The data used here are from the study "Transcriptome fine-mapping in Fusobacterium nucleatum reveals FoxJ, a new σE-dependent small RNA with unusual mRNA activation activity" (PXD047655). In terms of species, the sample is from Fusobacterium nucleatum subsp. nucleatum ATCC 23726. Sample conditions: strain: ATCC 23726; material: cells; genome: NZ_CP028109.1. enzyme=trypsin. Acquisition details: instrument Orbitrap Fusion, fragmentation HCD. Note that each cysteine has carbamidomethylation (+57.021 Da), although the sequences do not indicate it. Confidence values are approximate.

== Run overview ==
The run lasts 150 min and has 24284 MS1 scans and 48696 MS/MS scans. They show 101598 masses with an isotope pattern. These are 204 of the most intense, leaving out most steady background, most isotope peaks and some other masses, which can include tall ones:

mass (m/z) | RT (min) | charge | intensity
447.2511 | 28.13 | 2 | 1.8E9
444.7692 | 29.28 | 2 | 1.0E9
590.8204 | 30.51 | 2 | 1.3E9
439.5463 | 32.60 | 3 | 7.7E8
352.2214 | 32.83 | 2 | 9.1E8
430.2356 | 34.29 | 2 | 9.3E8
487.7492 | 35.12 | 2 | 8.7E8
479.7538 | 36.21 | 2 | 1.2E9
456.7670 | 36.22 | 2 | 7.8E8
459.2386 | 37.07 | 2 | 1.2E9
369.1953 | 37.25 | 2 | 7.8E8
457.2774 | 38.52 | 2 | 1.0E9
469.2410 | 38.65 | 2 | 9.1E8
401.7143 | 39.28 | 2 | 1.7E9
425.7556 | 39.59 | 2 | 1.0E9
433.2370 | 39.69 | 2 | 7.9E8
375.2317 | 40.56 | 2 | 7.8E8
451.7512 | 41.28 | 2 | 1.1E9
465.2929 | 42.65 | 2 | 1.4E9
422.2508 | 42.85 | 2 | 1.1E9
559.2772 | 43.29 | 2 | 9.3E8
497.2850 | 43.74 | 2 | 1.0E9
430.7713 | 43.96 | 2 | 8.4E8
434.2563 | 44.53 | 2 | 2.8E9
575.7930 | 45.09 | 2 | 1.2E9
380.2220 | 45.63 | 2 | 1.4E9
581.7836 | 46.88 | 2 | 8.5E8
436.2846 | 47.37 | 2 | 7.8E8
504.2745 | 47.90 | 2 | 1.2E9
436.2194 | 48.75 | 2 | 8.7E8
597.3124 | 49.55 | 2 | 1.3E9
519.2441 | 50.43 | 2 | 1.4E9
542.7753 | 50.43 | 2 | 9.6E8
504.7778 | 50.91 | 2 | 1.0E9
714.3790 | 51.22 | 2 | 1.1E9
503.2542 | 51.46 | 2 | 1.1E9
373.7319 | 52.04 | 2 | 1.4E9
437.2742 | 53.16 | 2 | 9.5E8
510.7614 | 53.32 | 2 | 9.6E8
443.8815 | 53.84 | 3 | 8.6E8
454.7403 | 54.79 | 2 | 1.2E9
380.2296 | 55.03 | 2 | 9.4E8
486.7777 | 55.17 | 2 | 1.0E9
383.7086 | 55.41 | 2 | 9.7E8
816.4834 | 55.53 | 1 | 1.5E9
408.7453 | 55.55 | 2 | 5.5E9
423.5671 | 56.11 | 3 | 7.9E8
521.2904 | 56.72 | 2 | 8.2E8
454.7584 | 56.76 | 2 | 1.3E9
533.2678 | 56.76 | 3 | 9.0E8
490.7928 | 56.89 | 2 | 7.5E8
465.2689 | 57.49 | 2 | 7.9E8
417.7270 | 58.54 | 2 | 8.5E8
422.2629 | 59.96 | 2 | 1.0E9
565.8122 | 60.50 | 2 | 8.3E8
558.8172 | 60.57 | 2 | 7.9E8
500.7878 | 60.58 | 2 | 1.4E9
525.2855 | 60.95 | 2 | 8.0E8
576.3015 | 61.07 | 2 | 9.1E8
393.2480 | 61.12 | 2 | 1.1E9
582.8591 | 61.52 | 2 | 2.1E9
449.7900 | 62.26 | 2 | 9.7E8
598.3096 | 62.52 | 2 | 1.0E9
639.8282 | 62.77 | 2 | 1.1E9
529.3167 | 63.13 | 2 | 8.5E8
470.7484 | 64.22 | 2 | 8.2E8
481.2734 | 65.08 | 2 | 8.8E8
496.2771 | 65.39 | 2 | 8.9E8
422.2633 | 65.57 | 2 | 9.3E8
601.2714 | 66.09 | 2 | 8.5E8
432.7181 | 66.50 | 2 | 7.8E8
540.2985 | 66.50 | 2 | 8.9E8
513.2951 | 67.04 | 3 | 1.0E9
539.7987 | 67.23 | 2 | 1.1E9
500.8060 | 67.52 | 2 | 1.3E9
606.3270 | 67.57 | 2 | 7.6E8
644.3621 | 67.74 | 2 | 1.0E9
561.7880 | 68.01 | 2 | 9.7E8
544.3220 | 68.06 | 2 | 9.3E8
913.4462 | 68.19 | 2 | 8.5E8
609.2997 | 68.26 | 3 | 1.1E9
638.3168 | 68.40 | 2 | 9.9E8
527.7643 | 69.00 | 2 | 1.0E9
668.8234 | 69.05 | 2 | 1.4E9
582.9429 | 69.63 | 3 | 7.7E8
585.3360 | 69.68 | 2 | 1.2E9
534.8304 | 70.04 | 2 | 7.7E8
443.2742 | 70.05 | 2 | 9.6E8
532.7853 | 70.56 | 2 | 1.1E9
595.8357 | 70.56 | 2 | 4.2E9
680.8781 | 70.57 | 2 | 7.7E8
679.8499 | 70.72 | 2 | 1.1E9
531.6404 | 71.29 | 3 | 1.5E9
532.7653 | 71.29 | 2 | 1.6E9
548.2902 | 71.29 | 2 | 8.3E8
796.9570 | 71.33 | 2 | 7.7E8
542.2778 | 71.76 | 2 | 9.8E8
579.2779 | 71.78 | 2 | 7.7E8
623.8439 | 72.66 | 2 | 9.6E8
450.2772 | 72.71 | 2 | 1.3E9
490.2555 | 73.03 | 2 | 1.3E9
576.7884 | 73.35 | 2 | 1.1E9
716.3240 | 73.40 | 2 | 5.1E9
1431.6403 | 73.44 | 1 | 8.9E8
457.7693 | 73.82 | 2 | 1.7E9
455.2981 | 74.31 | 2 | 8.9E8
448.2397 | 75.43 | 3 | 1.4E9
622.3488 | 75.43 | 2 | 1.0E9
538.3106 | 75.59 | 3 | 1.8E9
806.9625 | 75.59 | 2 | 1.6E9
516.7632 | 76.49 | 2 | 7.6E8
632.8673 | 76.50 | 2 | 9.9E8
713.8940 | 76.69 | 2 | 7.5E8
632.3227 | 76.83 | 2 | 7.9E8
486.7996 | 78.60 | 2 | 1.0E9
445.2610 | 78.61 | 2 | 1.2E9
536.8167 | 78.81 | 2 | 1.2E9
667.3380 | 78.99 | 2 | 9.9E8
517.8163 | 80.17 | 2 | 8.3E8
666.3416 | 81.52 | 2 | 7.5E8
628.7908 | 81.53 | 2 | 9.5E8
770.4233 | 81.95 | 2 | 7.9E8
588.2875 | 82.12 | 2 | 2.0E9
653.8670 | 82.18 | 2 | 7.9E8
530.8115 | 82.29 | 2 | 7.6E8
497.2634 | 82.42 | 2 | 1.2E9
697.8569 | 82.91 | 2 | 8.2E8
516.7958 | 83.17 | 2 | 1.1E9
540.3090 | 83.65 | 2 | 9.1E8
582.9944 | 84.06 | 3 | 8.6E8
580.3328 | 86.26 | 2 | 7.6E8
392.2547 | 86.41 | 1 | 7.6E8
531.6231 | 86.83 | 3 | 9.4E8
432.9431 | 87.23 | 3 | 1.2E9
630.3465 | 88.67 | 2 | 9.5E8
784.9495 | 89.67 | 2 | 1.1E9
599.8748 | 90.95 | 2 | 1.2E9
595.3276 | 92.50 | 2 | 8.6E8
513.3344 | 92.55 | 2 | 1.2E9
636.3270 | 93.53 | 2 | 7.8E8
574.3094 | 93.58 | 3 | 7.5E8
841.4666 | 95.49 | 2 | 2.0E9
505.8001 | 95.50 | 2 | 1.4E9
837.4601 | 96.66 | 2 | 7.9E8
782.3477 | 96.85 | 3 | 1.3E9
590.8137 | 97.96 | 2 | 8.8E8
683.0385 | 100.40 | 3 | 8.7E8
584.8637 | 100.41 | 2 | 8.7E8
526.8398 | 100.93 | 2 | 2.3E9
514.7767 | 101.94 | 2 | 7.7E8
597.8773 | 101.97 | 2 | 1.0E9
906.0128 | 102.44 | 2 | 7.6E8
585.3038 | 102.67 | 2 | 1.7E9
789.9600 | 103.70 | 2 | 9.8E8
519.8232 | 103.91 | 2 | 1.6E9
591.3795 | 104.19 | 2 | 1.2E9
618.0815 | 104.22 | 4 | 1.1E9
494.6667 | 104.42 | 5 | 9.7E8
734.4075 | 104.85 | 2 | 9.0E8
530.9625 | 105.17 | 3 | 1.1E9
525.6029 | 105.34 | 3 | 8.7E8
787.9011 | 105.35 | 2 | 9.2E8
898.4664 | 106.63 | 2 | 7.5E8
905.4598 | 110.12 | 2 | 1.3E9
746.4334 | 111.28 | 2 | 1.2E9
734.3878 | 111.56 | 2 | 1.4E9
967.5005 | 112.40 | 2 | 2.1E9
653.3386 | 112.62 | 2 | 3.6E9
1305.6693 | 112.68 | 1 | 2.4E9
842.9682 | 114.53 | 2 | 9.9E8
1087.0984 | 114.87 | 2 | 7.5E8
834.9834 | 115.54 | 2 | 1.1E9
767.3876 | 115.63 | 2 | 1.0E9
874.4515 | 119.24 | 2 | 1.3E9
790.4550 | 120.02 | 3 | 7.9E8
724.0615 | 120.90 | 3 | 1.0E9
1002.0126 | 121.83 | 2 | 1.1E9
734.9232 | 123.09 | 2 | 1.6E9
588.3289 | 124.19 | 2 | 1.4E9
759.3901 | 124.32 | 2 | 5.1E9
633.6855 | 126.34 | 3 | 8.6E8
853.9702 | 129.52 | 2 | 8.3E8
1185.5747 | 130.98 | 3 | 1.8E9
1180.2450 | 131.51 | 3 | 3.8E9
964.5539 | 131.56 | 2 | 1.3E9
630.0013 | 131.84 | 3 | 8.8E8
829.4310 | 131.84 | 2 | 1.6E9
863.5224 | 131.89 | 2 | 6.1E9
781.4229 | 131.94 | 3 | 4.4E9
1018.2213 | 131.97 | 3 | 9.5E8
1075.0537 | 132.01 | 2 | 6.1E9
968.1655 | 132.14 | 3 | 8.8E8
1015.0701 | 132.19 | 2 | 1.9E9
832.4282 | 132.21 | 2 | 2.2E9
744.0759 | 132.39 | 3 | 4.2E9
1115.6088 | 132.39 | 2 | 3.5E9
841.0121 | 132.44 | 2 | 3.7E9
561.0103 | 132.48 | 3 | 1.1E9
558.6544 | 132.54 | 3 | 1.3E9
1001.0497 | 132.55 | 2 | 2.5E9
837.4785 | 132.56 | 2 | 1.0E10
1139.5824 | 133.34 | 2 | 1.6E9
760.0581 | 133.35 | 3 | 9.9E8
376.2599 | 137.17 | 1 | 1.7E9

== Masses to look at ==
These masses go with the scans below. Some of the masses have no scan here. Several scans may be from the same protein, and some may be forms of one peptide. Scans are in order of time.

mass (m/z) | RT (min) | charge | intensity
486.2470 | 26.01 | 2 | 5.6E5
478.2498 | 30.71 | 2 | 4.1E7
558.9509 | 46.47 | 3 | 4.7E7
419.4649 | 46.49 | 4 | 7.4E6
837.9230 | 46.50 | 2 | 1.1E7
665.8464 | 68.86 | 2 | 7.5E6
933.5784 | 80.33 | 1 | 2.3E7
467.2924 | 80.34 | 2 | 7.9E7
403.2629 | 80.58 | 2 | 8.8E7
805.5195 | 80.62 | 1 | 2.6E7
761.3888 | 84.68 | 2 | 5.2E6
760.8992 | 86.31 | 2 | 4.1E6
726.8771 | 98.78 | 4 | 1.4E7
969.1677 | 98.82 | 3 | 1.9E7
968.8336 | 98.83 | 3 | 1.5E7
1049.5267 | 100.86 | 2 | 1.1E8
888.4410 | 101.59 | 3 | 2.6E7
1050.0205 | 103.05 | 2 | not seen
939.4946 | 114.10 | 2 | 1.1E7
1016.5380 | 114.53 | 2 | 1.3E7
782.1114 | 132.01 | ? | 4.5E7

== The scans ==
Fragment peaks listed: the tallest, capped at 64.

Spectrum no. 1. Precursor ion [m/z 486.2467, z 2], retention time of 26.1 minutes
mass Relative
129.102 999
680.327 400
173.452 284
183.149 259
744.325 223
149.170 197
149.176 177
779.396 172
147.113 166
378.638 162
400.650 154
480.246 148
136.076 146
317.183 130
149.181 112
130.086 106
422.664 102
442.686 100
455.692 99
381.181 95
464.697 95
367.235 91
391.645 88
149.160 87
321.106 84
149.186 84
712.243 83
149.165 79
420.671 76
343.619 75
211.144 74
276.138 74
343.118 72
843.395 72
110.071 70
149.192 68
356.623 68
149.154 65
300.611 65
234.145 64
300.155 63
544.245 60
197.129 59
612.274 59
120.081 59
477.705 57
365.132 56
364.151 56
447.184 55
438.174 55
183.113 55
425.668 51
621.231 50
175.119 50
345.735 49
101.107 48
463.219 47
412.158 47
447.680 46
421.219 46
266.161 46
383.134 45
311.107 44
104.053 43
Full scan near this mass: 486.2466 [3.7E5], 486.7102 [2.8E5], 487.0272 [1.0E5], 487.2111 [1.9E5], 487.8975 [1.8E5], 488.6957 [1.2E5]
Assignment: KVAEYM(+15.99)SK
Est. probability: 99%
Competing matches: none close
Source protein: peptidylprolyl isomerase (HMPREF0397_0661, D5RBS6)
Fragment annotation: y1 (147.113), y2 (234.145), y3 (381.181), y4 (544.245), y6 (744.325), y7 (843.395), y1-H2O (129.102), y1-NH3 (130.086), y3-CH4SO (317.183), y3-NH3 (364.151), y4-CH4SO (480.246), y6-CH4SO (680.327), y7-CH4SO (779.396), b2-NH3 (211.144), a1 (101.107), immonium M (104.053), immonium Y (136.076)

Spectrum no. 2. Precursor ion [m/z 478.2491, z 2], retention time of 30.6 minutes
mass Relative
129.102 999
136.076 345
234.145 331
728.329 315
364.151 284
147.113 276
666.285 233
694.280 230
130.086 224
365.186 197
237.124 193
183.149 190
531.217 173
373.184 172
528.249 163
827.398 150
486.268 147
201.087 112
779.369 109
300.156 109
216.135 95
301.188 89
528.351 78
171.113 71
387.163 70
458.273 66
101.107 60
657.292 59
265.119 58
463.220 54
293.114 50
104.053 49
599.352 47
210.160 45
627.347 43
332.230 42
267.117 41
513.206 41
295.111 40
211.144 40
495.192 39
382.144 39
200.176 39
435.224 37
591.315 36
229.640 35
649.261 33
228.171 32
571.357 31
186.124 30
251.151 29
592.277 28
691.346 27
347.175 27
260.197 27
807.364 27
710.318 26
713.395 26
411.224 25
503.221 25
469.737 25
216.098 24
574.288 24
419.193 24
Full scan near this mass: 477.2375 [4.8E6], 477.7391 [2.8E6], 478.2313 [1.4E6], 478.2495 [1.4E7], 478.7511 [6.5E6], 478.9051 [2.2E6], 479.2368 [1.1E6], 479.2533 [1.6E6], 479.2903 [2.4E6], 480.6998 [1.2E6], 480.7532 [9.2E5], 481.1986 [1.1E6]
Against scan 1, this peptide measures about 16.00 Da lighter. Shared peaks include that scan's y1 and y2. Moved by the same mass: scan 1's y3 to 365.186, y4 to 528.249, y6 to 728.329, y7 to 827.398.
Assignment: KVAEYMSK
Est. probability: 99%
Competing matches: none close
Source protein: peptidylprolyl isomerase (HMPREF0397_0661, D5RBS6)
Fragment annotation: y1 (147.113), y2 (234.145), y3 (365.186), y4 (528.249), y5 (657.292), y6 (728.329), y7 (827.398), b2 (228.171), b5 (591.315), y1-H2O (129.102), y1-NH3 (130.086), y2-H2O (216.135), y3-H2O (347.175), y6-H2O (710.318), b2-H2O (210.160), b2-NH3 (211.144), b4-NH3 (411.224), b5-NH3 (574.288), a1 (101.107), a2 (200.176), parent-NH3++ (469.737), VAE internal (300.156), AEY internal (364.151), YMS internal (382.144), VAEY internal (463.220), AEYM internal (495.192), immonium M (104.053), immonium Y (136.076)

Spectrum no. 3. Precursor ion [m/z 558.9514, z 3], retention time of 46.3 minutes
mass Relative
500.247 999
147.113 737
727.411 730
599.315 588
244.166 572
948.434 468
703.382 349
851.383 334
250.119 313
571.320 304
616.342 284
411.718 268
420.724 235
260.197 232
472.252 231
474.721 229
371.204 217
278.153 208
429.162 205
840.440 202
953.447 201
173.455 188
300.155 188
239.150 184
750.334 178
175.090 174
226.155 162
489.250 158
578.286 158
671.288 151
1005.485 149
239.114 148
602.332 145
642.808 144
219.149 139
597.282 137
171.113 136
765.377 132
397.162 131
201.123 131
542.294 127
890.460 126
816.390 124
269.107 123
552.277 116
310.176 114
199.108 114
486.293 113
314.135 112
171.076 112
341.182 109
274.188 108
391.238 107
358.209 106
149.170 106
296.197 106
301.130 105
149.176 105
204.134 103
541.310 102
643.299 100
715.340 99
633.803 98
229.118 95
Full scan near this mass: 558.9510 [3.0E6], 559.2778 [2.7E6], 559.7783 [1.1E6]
Assignment: VRDEVKPTDDELMK
Est. probability: 99%
Competing matches: none close
Source protein: peptidylprolyl isomerase (HMPREF0397_0661, D5RBS6)
Fragment annotation: y1 (147.113), y2 (278.153), y3 (391.238), y6 (750.334), y7 (851.383), y8 (948.434), y8++ (474.721), b3 (371.204), b4 (500.247), b5 (599.315), b6 (727.411), b10++ (578.286), b11++ (642.808), b2-NH3 (239.150), b11-H2O++ (633.803), a4 (472.252), a5 (571.320), PT-CO internal (171.113), PT internal (199.108), EV-CO internal (201.123), KP internal (226.155), EV internal (229.118), PTD internal (314.135), PTDD internal (429.162), PTDDEL internal (671.288)
Likely co-fragmented peptide: NYHTLMNPK/2 at m/z 559.28, with y2 (244.166), y3 (358.209), y4 (489.250), y5 (602.332), y6 (703.382), y7 (840.440)

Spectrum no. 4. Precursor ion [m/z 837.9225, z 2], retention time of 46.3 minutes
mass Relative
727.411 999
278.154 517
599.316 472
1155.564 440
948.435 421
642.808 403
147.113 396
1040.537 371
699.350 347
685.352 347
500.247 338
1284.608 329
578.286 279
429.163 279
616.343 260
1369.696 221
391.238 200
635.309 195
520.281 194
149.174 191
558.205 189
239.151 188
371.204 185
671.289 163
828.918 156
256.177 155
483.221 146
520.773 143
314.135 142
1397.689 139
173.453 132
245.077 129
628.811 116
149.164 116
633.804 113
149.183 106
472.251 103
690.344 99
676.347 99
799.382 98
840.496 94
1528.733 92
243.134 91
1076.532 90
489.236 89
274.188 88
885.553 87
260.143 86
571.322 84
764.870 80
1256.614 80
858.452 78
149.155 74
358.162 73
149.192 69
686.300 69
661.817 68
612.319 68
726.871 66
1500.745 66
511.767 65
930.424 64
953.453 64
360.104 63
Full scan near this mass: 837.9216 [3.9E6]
Same neutral mass as scan 3, at another charge and at about the same time. The peaks in common include that scan's b5, b6, b10++, b11++, y1, y2, y3 and y8.
Assignment: VRDEVKPTDDELMK
Est. probability: 99%
Competing matches: none close
Source protein: peptidylprolyl isomerase (HMPREF0397_0661, D5RBS6)
Fragment annotation: y1 (147.113), y2 (278.154), y3 (391.238), y4 (520.281), y5 (635.309), y8 (948.435), y9 (1076.532), b2 (256.177), b3 (371.204), b4 (500.247), b5 (599.316), b6 (727.411), b9 (1040.537), b9++ (520.773), b10 (1155.564), b10++ (578.286), b11 (1284.608), b11++ (642.808), b12 (1397.689), b12++ (699.350), b13 (1528.733), b13++ (764.870), y2-H2O (260.143), y8-H2O (930.424), b2-NH3 (239.151), b4-NH3 (483.221), b9-H2O++ (511.767), b11-H2O++ (633.804), b12-H2O++ (690.344), a4 (472.251), a5 (571.322), a11 (1256.614), a12 (1369.696), a13 (1500.745), parent-H2O++ (828.918), EL internal (243.134), DE internal (245.077), PTD internal (314.135), DEL internal (358.162), DDE internal (360.104), PTDD internal (429.163), PTDDE internal (558.205), PTDDEL internal (671.289)

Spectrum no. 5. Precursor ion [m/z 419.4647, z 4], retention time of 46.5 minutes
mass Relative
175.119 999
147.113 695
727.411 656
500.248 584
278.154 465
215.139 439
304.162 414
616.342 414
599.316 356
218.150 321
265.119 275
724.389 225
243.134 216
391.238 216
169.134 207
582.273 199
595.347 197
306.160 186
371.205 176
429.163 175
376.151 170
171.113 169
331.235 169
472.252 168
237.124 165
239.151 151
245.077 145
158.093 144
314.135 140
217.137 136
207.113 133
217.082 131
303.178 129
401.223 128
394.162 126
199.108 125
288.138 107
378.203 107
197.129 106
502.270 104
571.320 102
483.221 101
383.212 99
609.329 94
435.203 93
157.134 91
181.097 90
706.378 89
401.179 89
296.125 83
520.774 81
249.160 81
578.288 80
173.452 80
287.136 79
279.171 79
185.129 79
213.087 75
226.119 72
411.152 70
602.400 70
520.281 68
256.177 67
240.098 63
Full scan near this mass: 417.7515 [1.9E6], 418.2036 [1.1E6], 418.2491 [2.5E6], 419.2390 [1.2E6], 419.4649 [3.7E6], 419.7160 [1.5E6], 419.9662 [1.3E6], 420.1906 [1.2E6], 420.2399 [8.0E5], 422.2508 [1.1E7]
The same neutral mass as scan 4, in a different charge state and at about the same time. Recurring here: that scan's b5, b6, b9++, b10++, y1, y2, y3 and y4.
Assignment: VRDEVKPTDDELMK
Est. probability: 99%
Competing matches: none close
Source protein: peptidylprolyl isomerase (HMPREF0397_0661, D5RBS6)
Fragment annotation: y1 (147.113), y2 (278.154), y3 (391.238), y4 (520.281), b2 (256.177), b3 (371.205), b4 (500.248), b5 (599.316), b6 (727.411), b9++ (520.774), b10++ (578.288), y4-H2O (502.270), b2-NH3 (239.151), b4-NH3 (483.221), a4 (472.252), a5 (571.320), PTD-H2O internal (296.125), PTD internal (314.135), RDE internal (401.179), PTDD internal (429.163)

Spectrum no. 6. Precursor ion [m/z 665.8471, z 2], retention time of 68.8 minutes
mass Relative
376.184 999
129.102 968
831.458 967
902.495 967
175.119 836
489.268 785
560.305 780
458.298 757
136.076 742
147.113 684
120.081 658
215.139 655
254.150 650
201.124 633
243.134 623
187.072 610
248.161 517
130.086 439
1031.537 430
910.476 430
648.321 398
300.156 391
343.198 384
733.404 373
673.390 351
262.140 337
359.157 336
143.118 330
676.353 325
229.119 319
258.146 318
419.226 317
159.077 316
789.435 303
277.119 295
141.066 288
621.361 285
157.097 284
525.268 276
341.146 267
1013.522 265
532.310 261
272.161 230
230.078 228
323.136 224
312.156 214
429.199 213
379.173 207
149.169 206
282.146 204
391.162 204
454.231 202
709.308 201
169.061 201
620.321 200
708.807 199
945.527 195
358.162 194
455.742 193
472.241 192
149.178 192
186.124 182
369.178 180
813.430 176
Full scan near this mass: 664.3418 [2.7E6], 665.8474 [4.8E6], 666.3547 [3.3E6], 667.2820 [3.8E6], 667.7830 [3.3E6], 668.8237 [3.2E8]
Assignment: ADIEAGTLALNDK
Est. probability: 99%
Competing matches: none close
Source protein: peptidylprolyl isomerase (HMPREF0397_0661, D5RBS6)
Fragment annotation: y1 (147.113), y2 (262.140), y3 (376.184), y4 (489.268), y5 (560.305), y6 (673.390), y8 (831.458), y9 (902.495), y10 (1031.537), b2 (187.072), b3 (300.156), b4 (429.199), y1-H2O (129.102), y1-NH3 (130.086), y3-NH3 (359.157), y4-NH3 (472.241), y10-H2O (1013.522), b2-H2O (169.061), b3-H2O (282.146), a2 (159.077), a3 (272.161), AGTL internal (343.198), DIE internal (358.162)

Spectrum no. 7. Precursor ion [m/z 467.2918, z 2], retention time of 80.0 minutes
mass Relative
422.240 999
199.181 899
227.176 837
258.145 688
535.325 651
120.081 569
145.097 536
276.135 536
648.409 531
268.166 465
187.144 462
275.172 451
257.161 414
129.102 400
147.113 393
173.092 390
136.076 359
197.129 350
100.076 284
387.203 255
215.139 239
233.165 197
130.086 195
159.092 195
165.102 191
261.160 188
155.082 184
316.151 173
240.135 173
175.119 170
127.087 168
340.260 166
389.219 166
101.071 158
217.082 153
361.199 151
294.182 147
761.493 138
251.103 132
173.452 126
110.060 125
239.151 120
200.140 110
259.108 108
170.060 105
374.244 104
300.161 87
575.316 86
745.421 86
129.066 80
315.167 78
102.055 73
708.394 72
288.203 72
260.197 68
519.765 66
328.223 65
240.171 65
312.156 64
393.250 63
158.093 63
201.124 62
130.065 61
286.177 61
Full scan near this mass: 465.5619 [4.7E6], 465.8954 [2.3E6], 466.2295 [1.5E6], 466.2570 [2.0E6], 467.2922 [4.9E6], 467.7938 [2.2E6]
Assignment: ATIIIFQK
Est. probability: 99%
Competing matches: none close
Source protein: peptidylprolyl isomerase (HMPREF0397_0661, D5RBS6)
Fragment annotation: y1 (147.113), y2 (275.172), y3 (422.240), y4 (535.325), y4++ (268.166), y5 (648.409), y6 (761.493), b2 (173.092), b3 (286.177), y1-H2O (129.102), y1-NH3 (130.086), y2-H2O (257.161), y2-NH3 (258.145), b2-H2O (155.082), a2 (145.097), TII internal (328.223), III internal (340.260), IIF internal (374.244), IFQ internal (389.219), immonium Q (101.071), immonium F (120.081)

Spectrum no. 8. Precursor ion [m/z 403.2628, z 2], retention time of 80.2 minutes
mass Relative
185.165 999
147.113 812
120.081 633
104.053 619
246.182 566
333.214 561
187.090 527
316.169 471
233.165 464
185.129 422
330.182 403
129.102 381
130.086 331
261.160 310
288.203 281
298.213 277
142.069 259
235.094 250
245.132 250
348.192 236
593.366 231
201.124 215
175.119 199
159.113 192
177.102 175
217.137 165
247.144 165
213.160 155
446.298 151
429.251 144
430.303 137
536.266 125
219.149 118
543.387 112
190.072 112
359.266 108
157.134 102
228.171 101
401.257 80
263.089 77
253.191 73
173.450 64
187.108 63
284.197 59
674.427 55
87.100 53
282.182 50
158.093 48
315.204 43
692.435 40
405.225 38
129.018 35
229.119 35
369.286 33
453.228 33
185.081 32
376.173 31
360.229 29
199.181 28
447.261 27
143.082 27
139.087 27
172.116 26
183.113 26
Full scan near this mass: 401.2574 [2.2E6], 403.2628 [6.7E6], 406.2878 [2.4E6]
Assignment: LVFISVK
Est. probability: 99%
Competing matches: none close
Source protein: peptidylprolyl isomerase (HMPREF0397_0661, D5RBS6)
Fragment annotation: y1 (147.113), y2 (246.182), y3 (333.214), y4 (446.298), y5 (593.366), y6 (692.435), b2 (213.160), b3 (360.229), y1-H2O (129.102), y1-NH3 (130.086), y2-H2O (228.171), y3-H2O (315.204), y6-H2O (674.427), a2 (185.165), FIS-H2O internal (330.182), FIS internal (348.192), VFIS internal (447.261), immonium F (120.081)

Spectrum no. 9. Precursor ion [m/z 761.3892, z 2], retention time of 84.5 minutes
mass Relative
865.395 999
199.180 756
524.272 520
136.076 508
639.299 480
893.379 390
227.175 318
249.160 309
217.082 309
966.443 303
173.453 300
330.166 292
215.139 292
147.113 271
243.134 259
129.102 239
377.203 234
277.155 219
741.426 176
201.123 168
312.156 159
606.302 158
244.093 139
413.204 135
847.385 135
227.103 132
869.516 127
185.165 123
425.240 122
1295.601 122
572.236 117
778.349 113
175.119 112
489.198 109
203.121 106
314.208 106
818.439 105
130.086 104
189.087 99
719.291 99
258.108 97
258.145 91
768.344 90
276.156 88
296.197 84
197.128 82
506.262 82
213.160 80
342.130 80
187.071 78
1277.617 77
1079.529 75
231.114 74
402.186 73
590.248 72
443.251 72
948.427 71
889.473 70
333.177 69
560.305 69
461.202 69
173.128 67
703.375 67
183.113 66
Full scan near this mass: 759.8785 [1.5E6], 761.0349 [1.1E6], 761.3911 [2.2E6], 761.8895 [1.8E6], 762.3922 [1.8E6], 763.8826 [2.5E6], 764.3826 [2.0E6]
Assignment: LLSELTPEN(+0.98)FTEK
Est. probability: 99%
Competing matches: none close
Source protein: peptidylprolyl isomerase (HMPREF0397_0661, D5RBS6)
Fragment annotation: y1 (147.113), y2 (276.156), y3 (377.203), y4 (524.272), y5 (639.299), y6 (768.344), y7 (865.395), y8 (966.443), y9 (1079.529), y11 (1295.601), b2 (227.175), b3 (314.208), b4 (443.251), y1-H2O (129.102), y1-NH3 (130.086), y2-H2O (258.145), y4-H2O (506.262), y7-H2O (847.385), y8-H2O (948.427), b3-H2O (296.197), b4-H2O (425.240), a2 (199.180), LS-CO internal (173.128), LS-H2O internal (183.113), SE-CO internal (189.087), LT-H2O internal (197.128), LS internal (201.123), LT internal (215.139), SE internal (217.082), PE internal (227.103), EL internal (243.134), LSE-H2O internal (312.156), LSE internal (330.166), PEN(+0.98) internal (342.130), PEN(+0.98)F internal (489.198), PEN(+0.98)FT internal (590.248), PEN(+0.98)FTE internal (719.291)

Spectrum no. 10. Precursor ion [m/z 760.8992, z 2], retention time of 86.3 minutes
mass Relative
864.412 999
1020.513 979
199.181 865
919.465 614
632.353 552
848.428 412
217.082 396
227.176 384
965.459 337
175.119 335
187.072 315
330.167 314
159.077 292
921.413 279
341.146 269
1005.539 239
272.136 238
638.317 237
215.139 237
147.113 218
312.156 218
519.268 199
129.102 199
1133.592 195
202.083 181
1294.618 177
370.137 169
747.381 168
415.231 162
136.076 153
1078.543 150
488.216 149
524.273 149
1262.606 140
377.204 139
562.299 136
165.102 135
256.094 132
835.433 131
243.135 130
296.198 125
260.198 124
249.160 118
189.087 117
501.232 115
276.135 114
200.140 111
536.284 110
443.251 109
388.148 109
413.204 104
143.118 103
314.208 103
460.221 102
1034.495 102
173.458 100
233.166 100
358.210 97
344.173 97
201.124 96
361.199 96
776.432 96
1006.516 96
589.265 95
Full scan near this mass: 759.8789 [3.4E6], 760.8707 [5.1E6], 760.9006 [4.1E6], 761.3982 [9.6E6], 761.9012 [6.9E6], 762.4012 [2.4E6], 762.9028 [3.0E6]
Compared with scan 9, the neutral mass is about 0.98 Da lighter. Recurring here: that scan's b2, b3, b4, y1, y3 and y4. Shifted by that mass: that scan's y5 to 638.317, y7 to 864.412, y8 to 965.459, y9 to 1078.543, y11 to 1294.618.
Assignment: LLSELTPENFTEK
Est. probability: 99%
Competing matches: none close
Source protein: peptidylprolyl isomerase (HMPREF0397_0661, D5RBS6)
Fragment annotation: y1 (147.113), y3 (377.204), y4 (524.273), y5 (638.317), y7 (864.412), y8 (965.459), y9 (1078.543), y11 (1294.618), b2 (227.176), b3 (314.208), b4 (443.251), y1-H2O (129.102), b3-H2O (296.198), a2 (199.181), LSE-H2O internal (312.156), LSE internal (330.167), PEN internal (341.146), PENF internal (488.216), PENFT internal (589.265)
Likely co-fragmented peptide: DASNLTATDISAWR/2 at m/z 760.87, with y1 (175.119), b2 (187.072), y2 (361.199), b4 (388.148), b5 (501.232), y4 (519.268), y5 (632.353), y6 (747.381), y7 (848.428), y8 (919.465), y9 (1020.513), y10 (1133.592)

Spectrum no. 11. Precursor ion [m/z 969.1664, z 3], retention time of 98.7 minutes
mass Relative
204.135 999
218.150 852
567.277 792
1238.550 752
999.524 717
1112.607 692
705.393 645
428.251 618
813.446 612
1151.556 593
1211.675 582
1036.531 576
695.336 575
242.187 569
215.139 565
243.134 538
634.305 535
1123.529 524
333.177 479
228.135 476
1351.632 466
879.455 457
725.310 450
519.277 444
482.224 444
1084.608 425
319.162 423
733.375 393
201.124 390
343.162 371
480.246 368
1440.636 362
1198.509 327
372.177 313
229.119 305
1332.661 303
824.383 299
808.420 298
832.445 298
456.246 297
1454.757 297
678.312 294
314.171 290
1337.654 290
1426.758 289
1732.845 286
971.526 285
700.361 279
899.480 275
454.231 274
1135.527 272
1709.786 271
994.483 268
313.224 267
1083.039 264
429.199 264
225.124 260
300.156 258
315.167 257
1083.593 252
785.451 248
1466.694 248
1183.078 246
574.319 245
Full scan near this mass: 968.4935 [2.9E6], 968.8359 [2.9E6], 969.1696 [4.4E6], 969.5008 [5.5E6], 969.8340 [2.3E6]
Assignment: IKADIEAGTLALN(+0.98)DKIDEDAIQSFDAK
Est. probability: 95%
Competing matches: none close
Source protein: peptidylprolyl isomerase (HMPREF0397_0661, D5RBS6)
Fragment annotation: y2 (218.150), y3 (333.177), y4 (480.246), y5 (567.277), y6 (695.336), y7 (808.420), y8 (879.455), y9 (994.483), y10 (1123.529), y11 (1238.550), y12 (1351.632), y15 (1709.786), y20++ (1083.039), y22++ (1183.078), y25++ (1332.661), b2 (242.187), b3 (313.224), b4 (428.251), b9 (899.480), b11 (1083.593), y2-NH3 (201.124), y3-H2O (315.167), y6-NH3 (678.312), ADI internal (300.156), IEA internal (314.171), ADIE internal (429.199)

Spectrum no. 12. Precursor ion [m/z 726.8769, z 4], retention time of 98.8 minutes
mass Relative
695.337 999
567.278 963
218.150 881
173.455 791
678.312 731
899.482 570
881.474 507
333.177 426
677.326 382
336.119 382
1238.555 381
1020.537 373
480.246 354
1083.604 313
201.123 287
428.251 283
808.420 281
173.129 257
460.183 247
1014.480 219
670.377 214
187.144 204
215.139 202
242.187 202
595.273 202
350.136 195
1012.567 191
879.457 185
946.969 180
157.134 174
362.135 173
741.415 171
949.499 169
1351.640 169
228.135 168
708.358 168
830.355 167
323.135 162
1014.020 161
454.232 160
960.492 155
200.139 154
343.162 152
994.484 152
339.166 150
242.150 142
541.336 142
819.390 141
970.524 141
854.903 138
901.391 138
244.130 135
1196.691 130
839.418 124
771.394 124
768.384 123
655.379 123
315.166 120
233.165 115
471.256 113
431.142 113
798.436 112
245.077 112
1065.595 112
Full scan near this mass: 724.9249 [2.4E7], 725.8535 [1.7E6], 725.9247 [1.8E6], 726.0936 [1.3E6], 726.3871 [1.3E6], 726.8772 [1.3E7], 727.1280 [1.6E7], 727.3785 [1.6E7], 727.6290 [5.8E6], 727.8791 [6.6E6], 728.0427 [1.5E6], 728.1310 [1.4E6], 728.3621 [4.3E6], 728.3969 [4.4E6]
Compared with scan 11, the neutral mass is about 1.00 Da lighter. Recurring here: that scan's y4, y5, y6, y7, y8, y9, y11 and y12.
Assignment: IKADIEAGTLALNDKIDEDAIQSFDAK
Est. probability: 99%
Competing matches: none close
Source protein: peptidylprolyl isomerase (HMPREF0397_0661, D5RBS6)
Fragment annotation: y2 (218.150), y3 (333.177), y4 (480.246), y5 (567.278), y6 (695.337), y7 (808.420), y8 (879.457), y9 (994.484), y11 (1238.555), y12 (1351.640), y15++ (854.903), y17++ (946.969), b2 (242.187), b4 (428.251), b5 (541.336), b6 (670.377), b7 (741.415), b8 (798.436), b9 (899.482), b10 (1012.567), b11 (1083.604), b12 (1196.691), y2-H2O (200.139), y2-NH3 (201.123), y3-H2O (315.166), y6-H2O (677.326), y6-NH3 (678.312), y6-H2O++ (339.166), b9-H2O (881.474), b11-H2O (1065.595), TL-CO internal (187.144), TL internal (215.139), LN internal (228.135), IQ internal (242.150), DK internal (244.130), DE internal (245.077), LND internal (343.162), SFD internal (350.136), DEDA internal (431.142), LNDK internal (471.256)
Likely co-fragmented peptide: DGYVALQLGFDEK/2 at m/z 727.86, with b3 (336.119), y5 (595.273), y6 (708.358), y8 (949.499), y9 (1020.537)

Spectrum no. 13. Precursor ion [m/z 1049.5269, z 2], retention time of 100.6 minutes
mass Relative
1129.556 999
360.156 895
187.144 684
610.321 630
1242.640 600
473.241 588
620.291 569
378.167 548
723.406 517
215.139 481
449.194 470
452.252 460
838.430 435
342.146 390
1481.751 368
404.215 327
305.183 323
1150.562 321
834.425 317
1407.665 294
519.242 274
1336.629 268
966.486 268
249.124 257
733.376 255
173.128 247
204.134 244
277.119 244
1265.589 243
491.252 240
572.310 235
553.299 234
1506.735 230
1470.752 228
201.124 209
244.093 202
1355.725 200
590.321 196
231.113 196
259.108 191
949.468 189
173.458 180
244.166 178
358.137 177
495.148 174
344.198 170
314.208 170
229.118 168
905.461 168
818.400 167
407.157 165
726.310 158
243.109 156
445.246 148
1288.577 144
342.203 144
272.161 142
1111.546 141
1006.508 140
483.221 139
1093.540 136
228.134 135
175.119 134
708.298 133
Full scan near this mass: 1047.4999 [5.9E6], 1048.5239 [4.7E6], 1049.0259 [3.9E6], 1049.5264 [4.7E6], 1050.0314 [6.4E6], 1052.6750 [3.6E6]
Assignment: TLGNNQDIIYQDLGTFGTK
Est. probability: 99%
Competing matches: none close
Source protein: peptidylprolyl isomerase (HMPREF0397_0661, D5RBS6)
Fragment annotation: y3 (305.183), y4 (452.252), y5 (553.299), y6 (610.321), y7 (723.406), y8 (838.430), y9 (966.486), y10 (1129.556), y11 (1242.640), y12 (1355.725), y13 (1470.752), b2 (215.139), b3 (272.161), y9-NH3 (949.468), y10-H2O (1111.546), b5-NH3 (483.221), b7-NH3 (726.310), a2 (187.144), a3 (244.166), DII internal (342.203), NQD internal (358.137), YQD internal (407.157)

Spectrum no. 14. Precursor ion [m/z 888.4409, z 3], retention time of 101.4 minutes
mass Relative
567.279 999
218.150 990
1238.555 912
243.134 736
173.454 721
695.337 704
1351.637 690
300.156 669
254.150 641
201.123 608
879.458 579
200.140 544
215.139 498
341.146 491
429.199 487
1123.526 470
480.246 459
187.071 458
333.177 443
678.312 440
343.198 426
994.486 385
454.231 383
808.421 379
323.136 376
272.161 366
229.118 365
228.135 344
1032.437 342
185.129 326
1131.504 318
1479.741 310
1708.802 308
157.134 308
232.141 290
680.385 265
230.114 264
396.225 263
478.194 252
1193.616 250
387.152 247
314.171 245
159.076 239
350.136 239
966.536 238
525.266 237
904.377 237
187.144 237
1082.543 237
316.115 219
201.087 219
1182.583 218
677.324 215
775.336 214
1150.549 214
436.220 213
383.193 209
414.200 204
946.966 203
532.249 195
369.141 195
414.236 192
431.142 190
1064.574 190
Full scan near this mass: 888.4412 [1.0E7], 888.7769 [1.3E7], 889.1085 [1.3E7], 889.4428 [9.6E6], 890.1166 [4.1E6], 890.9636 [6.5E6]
Against scan 12, the neutral mass is about 241.18 Da lighter. Shared peaks include scan 12's y5, y6, y7, y8, y9, y11, y12 and y17++. Shifted by that mass: that scan's b4 to 187.071 (b2 here), b5 to 300.156 (b3 here), b6 to 429.199 (b4 here).
Assignment: ADIEAGTLALNDKIDEDAIQSFDAK
Est. probability: 99%
Competing matches: none close
Source protein: peptidylprolyl isomerase (HMPREF0397_0661, D5RBS6)
Fragment annotation: y2 (218.150), y3 (333.177), y4 (480.246), y5 (567.279), y6 (695.337), y7 (808.421), y8 (879.458), y9 (994.486), y10 (1123.526), y11 (1238.555), y12 (1351.637), y13 (1479.741), y15 (1708.802), y17++ (946.966), y20++ (1082.543), y22++ (1182.583), b2 (187.071), b3 (300.156), b4 (429.199), y2-H2O (200.140), y2-NH3 (201.123), y6-H2O (677.324), y6-NH3 (678.312), a2 (159.076), a3 (272.161), LA-CO internal (157.134), LA internal (185.129), TL-CO internal (187.144), EA internal (201.087), TL internal (215.139), DI internal (229.118), AGT internal (230.114), IE internal (243.134), IEA internal (314.171), EDA internal (316.115), AGTL internal (343.198), SFD internal (350.136), ALND internal (414.200), DEDA internal (431.142), QSFD internal (478.194)
Likely co-fragmented peptide: GGLSEAQHGIAELGTIVQEQDNADGR/3 at m/z 889.10, with b3 (228.135), y2 (232.141), y5 (532.249), y7 (775.336), y8 (904.377), y9 (1032.437), y10 (1131.504), b12 (1150.549)

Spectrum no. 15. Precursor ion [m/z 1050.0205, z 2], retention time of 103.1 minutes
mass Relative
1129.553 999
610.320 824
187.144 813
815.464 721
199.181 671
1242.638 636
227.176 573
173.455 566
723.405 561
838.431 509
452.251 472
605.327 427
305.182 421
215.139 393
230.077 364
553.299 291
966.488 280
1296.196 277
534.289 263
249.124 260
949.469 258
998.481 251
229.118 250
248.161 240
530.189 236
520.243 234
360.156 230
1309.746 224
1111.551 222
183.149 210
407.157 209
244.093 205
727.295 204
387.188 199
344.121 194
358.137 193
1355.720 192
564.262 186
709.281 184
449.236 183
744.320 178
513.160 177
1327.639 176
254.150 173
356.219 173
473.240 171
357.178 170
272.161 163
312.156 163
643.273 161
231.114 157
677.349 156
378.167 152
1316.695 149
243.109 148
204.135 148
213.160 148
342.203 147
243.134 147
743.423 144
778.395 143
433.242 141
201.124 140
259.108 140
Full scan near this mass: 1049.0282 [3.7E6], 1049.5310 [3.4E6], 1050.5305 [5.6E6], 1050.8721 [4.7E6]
Against scan 13, the neutral mass is about 0.99 Da heavier. Recurring here: scan 13's y5, y6, y7, y8, y9, y10, y11 and y12.
Assignment: TLGN(+0.98)NQDIIYQDLGTFGTK
Est. probability: 90%
Competing matches: TLGNN(+0.98)QDIIYQDLGTFGTK (5%)
Same sequence; the site is what is uncertain.
Source protein: peptidylprolyl isomerase (HMPREF0397_0661, D5RBS6)
Fragment annotation (best match): y2 (248.161), y3 (305.182), y4 (452.251), y5 (553.299), y6 (610.320), y7 (723.405), y8 (838.431), y9 (966.488), y10 (1129.553), y11 (1242.638), y12 (1355.720), b2 (215.139), b3 (272.161), b4 (387.188), b7 (744.320), y9-NH3 (949.469), y10-H2O (1111.551), b3-H2O (254.150), b7-NH3 (727.295), a2 (187.144), II-CO internal (199.181), DI-CO internal (201.124), II internal (227.176), DI internal (229.118), N(+0.98)N internal (230.077), TF-H2O internal (231.114), NQ internal (243.109), QD internal (244.093), TF internal (249.124), DII internal (342.203), QDI internal (357.178), N(+0.98)NQ internal (358.137), YQD internal (407.157), IYQD internal (520.243)

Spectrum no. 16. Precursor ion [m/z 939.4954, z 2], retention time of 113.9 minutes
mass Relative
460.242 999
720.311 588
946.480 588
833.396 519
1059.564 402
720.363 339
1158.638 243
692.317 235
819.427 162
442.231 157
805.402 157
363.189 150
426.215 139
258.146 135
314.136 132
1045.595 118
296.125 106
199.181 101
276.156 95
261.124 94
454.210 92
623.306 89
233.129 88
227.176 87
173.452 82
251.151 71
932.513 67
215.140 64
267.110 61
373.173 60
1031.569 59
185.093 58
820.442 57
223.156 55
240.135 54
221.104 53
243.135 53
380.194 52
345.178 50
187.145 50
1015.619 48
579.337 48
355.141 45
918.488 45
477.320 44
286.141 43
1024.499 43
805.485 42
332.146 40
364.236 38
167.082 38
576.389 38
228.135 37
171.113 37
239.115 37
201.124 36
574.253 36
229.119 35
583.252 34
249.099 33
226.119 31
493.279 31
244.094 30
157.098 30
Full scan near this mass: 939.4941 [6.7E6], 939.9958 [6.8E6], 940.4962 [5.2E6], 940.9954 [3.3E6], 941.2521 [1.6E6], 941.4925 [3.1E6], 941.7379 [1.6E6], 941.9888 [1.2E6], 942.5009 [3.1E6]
Assignment: (-17.03)-QWGVEHILIVPYPSEK
Est. probability: 99%
Competing matches: none close
Source protein: peptidylprolyl isomerase (HMPREF0397_0661, D5RBS6)
Fragment annotation: y2 (276.156), y3 (363.189), y4 (460.242), y5 (623.306), y6 (720.363), y7 (819.427), y8 (932.513), y9 (1045.595), b3 (355.141), b4 (454.210), b5 (583.252), b6 (720.311), b7 (833.396), b8 (946.480), b9 (1059.564), b10 (1158.638), y2-H2O (258.146), y3-H2O (345.178), y4-H2O (442.231), a4 (426.215), a6 (692.317), a7 (805.402), a8 (918.488), a9 (1031.569), GV internal (157.098), PS-H2O internal (167.082), PS internal (185.093), IL-CO internal (199.181), VE-CO internal (201.124), HI-CO internal (223.156), IL internal (227.176), VE internal (229.119), PY-CO internal (233.129), EH-CO internal (239.115), EH-H2O internal (249.099), HI internal (251.151), PY internal (261.124), EH internal (267.110), GVE internal (286.141), PSE-H2O internal (296.125), PSE internal (314.136), HIL internal (364.236), EHI internal (380.194), HILI internal (477.320), EHIL internal (493.279), PYPSE internal (574.253)

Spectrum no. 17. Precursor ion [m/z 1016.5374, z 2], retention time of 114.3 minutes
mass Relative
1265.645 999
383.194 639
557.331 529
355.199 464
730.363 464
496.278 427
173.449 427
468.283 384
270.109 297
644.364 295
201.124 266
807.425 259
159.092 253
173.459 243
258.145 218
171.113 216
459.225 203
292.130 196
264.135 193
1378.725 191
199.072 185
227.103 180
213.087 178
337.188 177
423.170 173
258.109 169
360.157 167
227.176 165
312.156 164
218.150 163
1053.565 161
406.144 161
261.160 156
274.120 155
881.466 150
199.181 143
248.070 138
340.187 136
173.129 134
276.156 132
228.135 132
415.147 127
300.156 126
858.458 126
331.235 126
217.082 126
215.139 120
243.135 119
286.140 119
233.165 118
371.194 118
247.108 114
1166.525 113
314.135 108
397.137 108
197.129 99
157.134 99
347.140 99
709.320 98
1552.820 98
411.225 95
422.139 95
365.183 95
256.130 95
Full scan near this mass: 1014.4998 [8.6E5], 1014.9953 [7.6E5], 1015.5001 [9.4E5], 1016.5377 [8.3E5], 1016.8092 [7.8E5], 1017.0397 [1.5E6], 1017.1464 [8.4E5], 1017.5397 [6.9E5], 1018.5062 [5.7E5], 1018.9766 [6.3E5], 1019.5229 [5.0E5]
Assignment: GITPDGIIPDFVYSPEIAK
Est. probability: 99%
Competing matches: none close
Source protein: peptidylprolyl isomerase (HMPREF0397_0661, D5RBS6)
Fragment annotation: y2 (218.150), y3 (331.235), y5 (557.331), y6 (644.364), y7 (807.425), y9 (1053.565), y11 (1265.645), y12 (1378.725), b2 (171.113), y2-NH3 (201.124), PDG internal (270.109), DGI internal (286.140), TPD internal (314.135), PEI internal (340.187), PDF internal (360.157), PDGI internal (383.194), PEIA internal (411.225), PDFV internal (459.225), PDGII internal (496.278), PDFVYS internal (709.320)

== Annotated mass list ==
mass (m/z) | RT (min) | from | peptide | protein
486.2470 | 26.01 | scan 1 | KVAEYM(+15.99)SK | peptidylprolyl isomerase (D5RBS6)
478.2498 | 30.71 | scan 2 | KVAEYMSK | peptidylprolyl isomerase (D5RBS6)
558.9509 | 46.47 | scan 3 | VRDEVKPTDDELMK | peptidylprolyl isomerase (D5RBS6)
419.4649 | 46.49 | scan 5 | VRDEVKPTDDELMK | peptidylprolyl isomerase (D5RBS6)
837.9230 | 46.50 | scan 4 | VRDEVKPTDDELMK | peptidylprolyl isomerase (D5RBS6)
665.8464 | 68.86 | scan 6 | ADIEAGTLALNDK | peptidylprolyl isomerase (D5RBS6)
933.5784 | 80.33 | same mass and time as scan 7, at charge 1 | ATIIIFQK | peptidylprolyl isomerase (D5RBS6)
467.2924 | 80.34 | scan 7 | ATIIIFQK | peptidylprolyl isomerase (D5RBS6)
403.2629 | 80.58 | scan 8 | LVFISVK | peptidylprolyl isomerase (D5RBS6)
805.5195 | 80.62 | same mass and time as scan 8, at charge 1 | LVFISVK | peptidylprolyl isomerase (D5RBS6)
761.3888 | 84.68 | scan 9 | LLSELTPEN(+0.98)FTEK | peptidylprolyl isomerase (D5RBS6)
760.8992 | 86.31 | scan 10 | LLSELTPENFTEK | peptidylprolyl isomerase (D5RBS6)
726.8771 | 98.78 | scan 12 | IKADIEAGTLALNDKIDEDAIQSFDAK | peptidylprolyl isomerase (D5RBS6)
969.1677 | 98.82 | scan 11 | IKADIEAGTLALN(+0.98)DKIDEDAIQSFDAK | peptidylprolyl isomerase (D5RBS6)
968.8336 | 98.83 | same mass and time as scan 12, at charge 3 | IKADIEAGTLALNDKIDEDAIQSFDAK | peptidylprolyl isomerase (D5RBS6)
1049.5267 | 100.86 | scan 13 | TLGNNQDIIYQDLGTFGTK | peptidylprolyl isomerase (D5RBS6)
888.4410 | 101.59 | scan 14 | ADIEAGTLALNDKIDEDAIQSFDAK | peptidylprolyl isomerase (D5RBS6)
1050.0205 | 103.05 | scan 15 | TLGN(+0.98)NQDIIYQDLGTFGTK (site uncertain) | peptidylprolyl isomerase (D5RBS6)
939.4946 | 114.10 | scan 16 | (-17.03)-QWGVEHILIVPYPSEK | peptidylprolyl isomerase (D5RBS6)
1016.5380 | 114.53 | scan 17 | GITPDGIIPDFVYSPEIAK | peptidylprolyl isomerase (D5RBS6)
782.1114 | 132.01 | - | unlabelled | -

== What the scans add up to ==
- Scans 1, 2, 3, 4, 5, 6, 7, 8, 9, 10, 11, 12, 13, 14, 15, 16 and 17: 11 peptides of peptidylprolyl isomerase (HMPREF0397_0661, D5RBS6). These scans cover residues 302-315, 334-340, 356-368, 371-389, 431-446, 458-503, 521-528 and 554-561 of its 563 residues.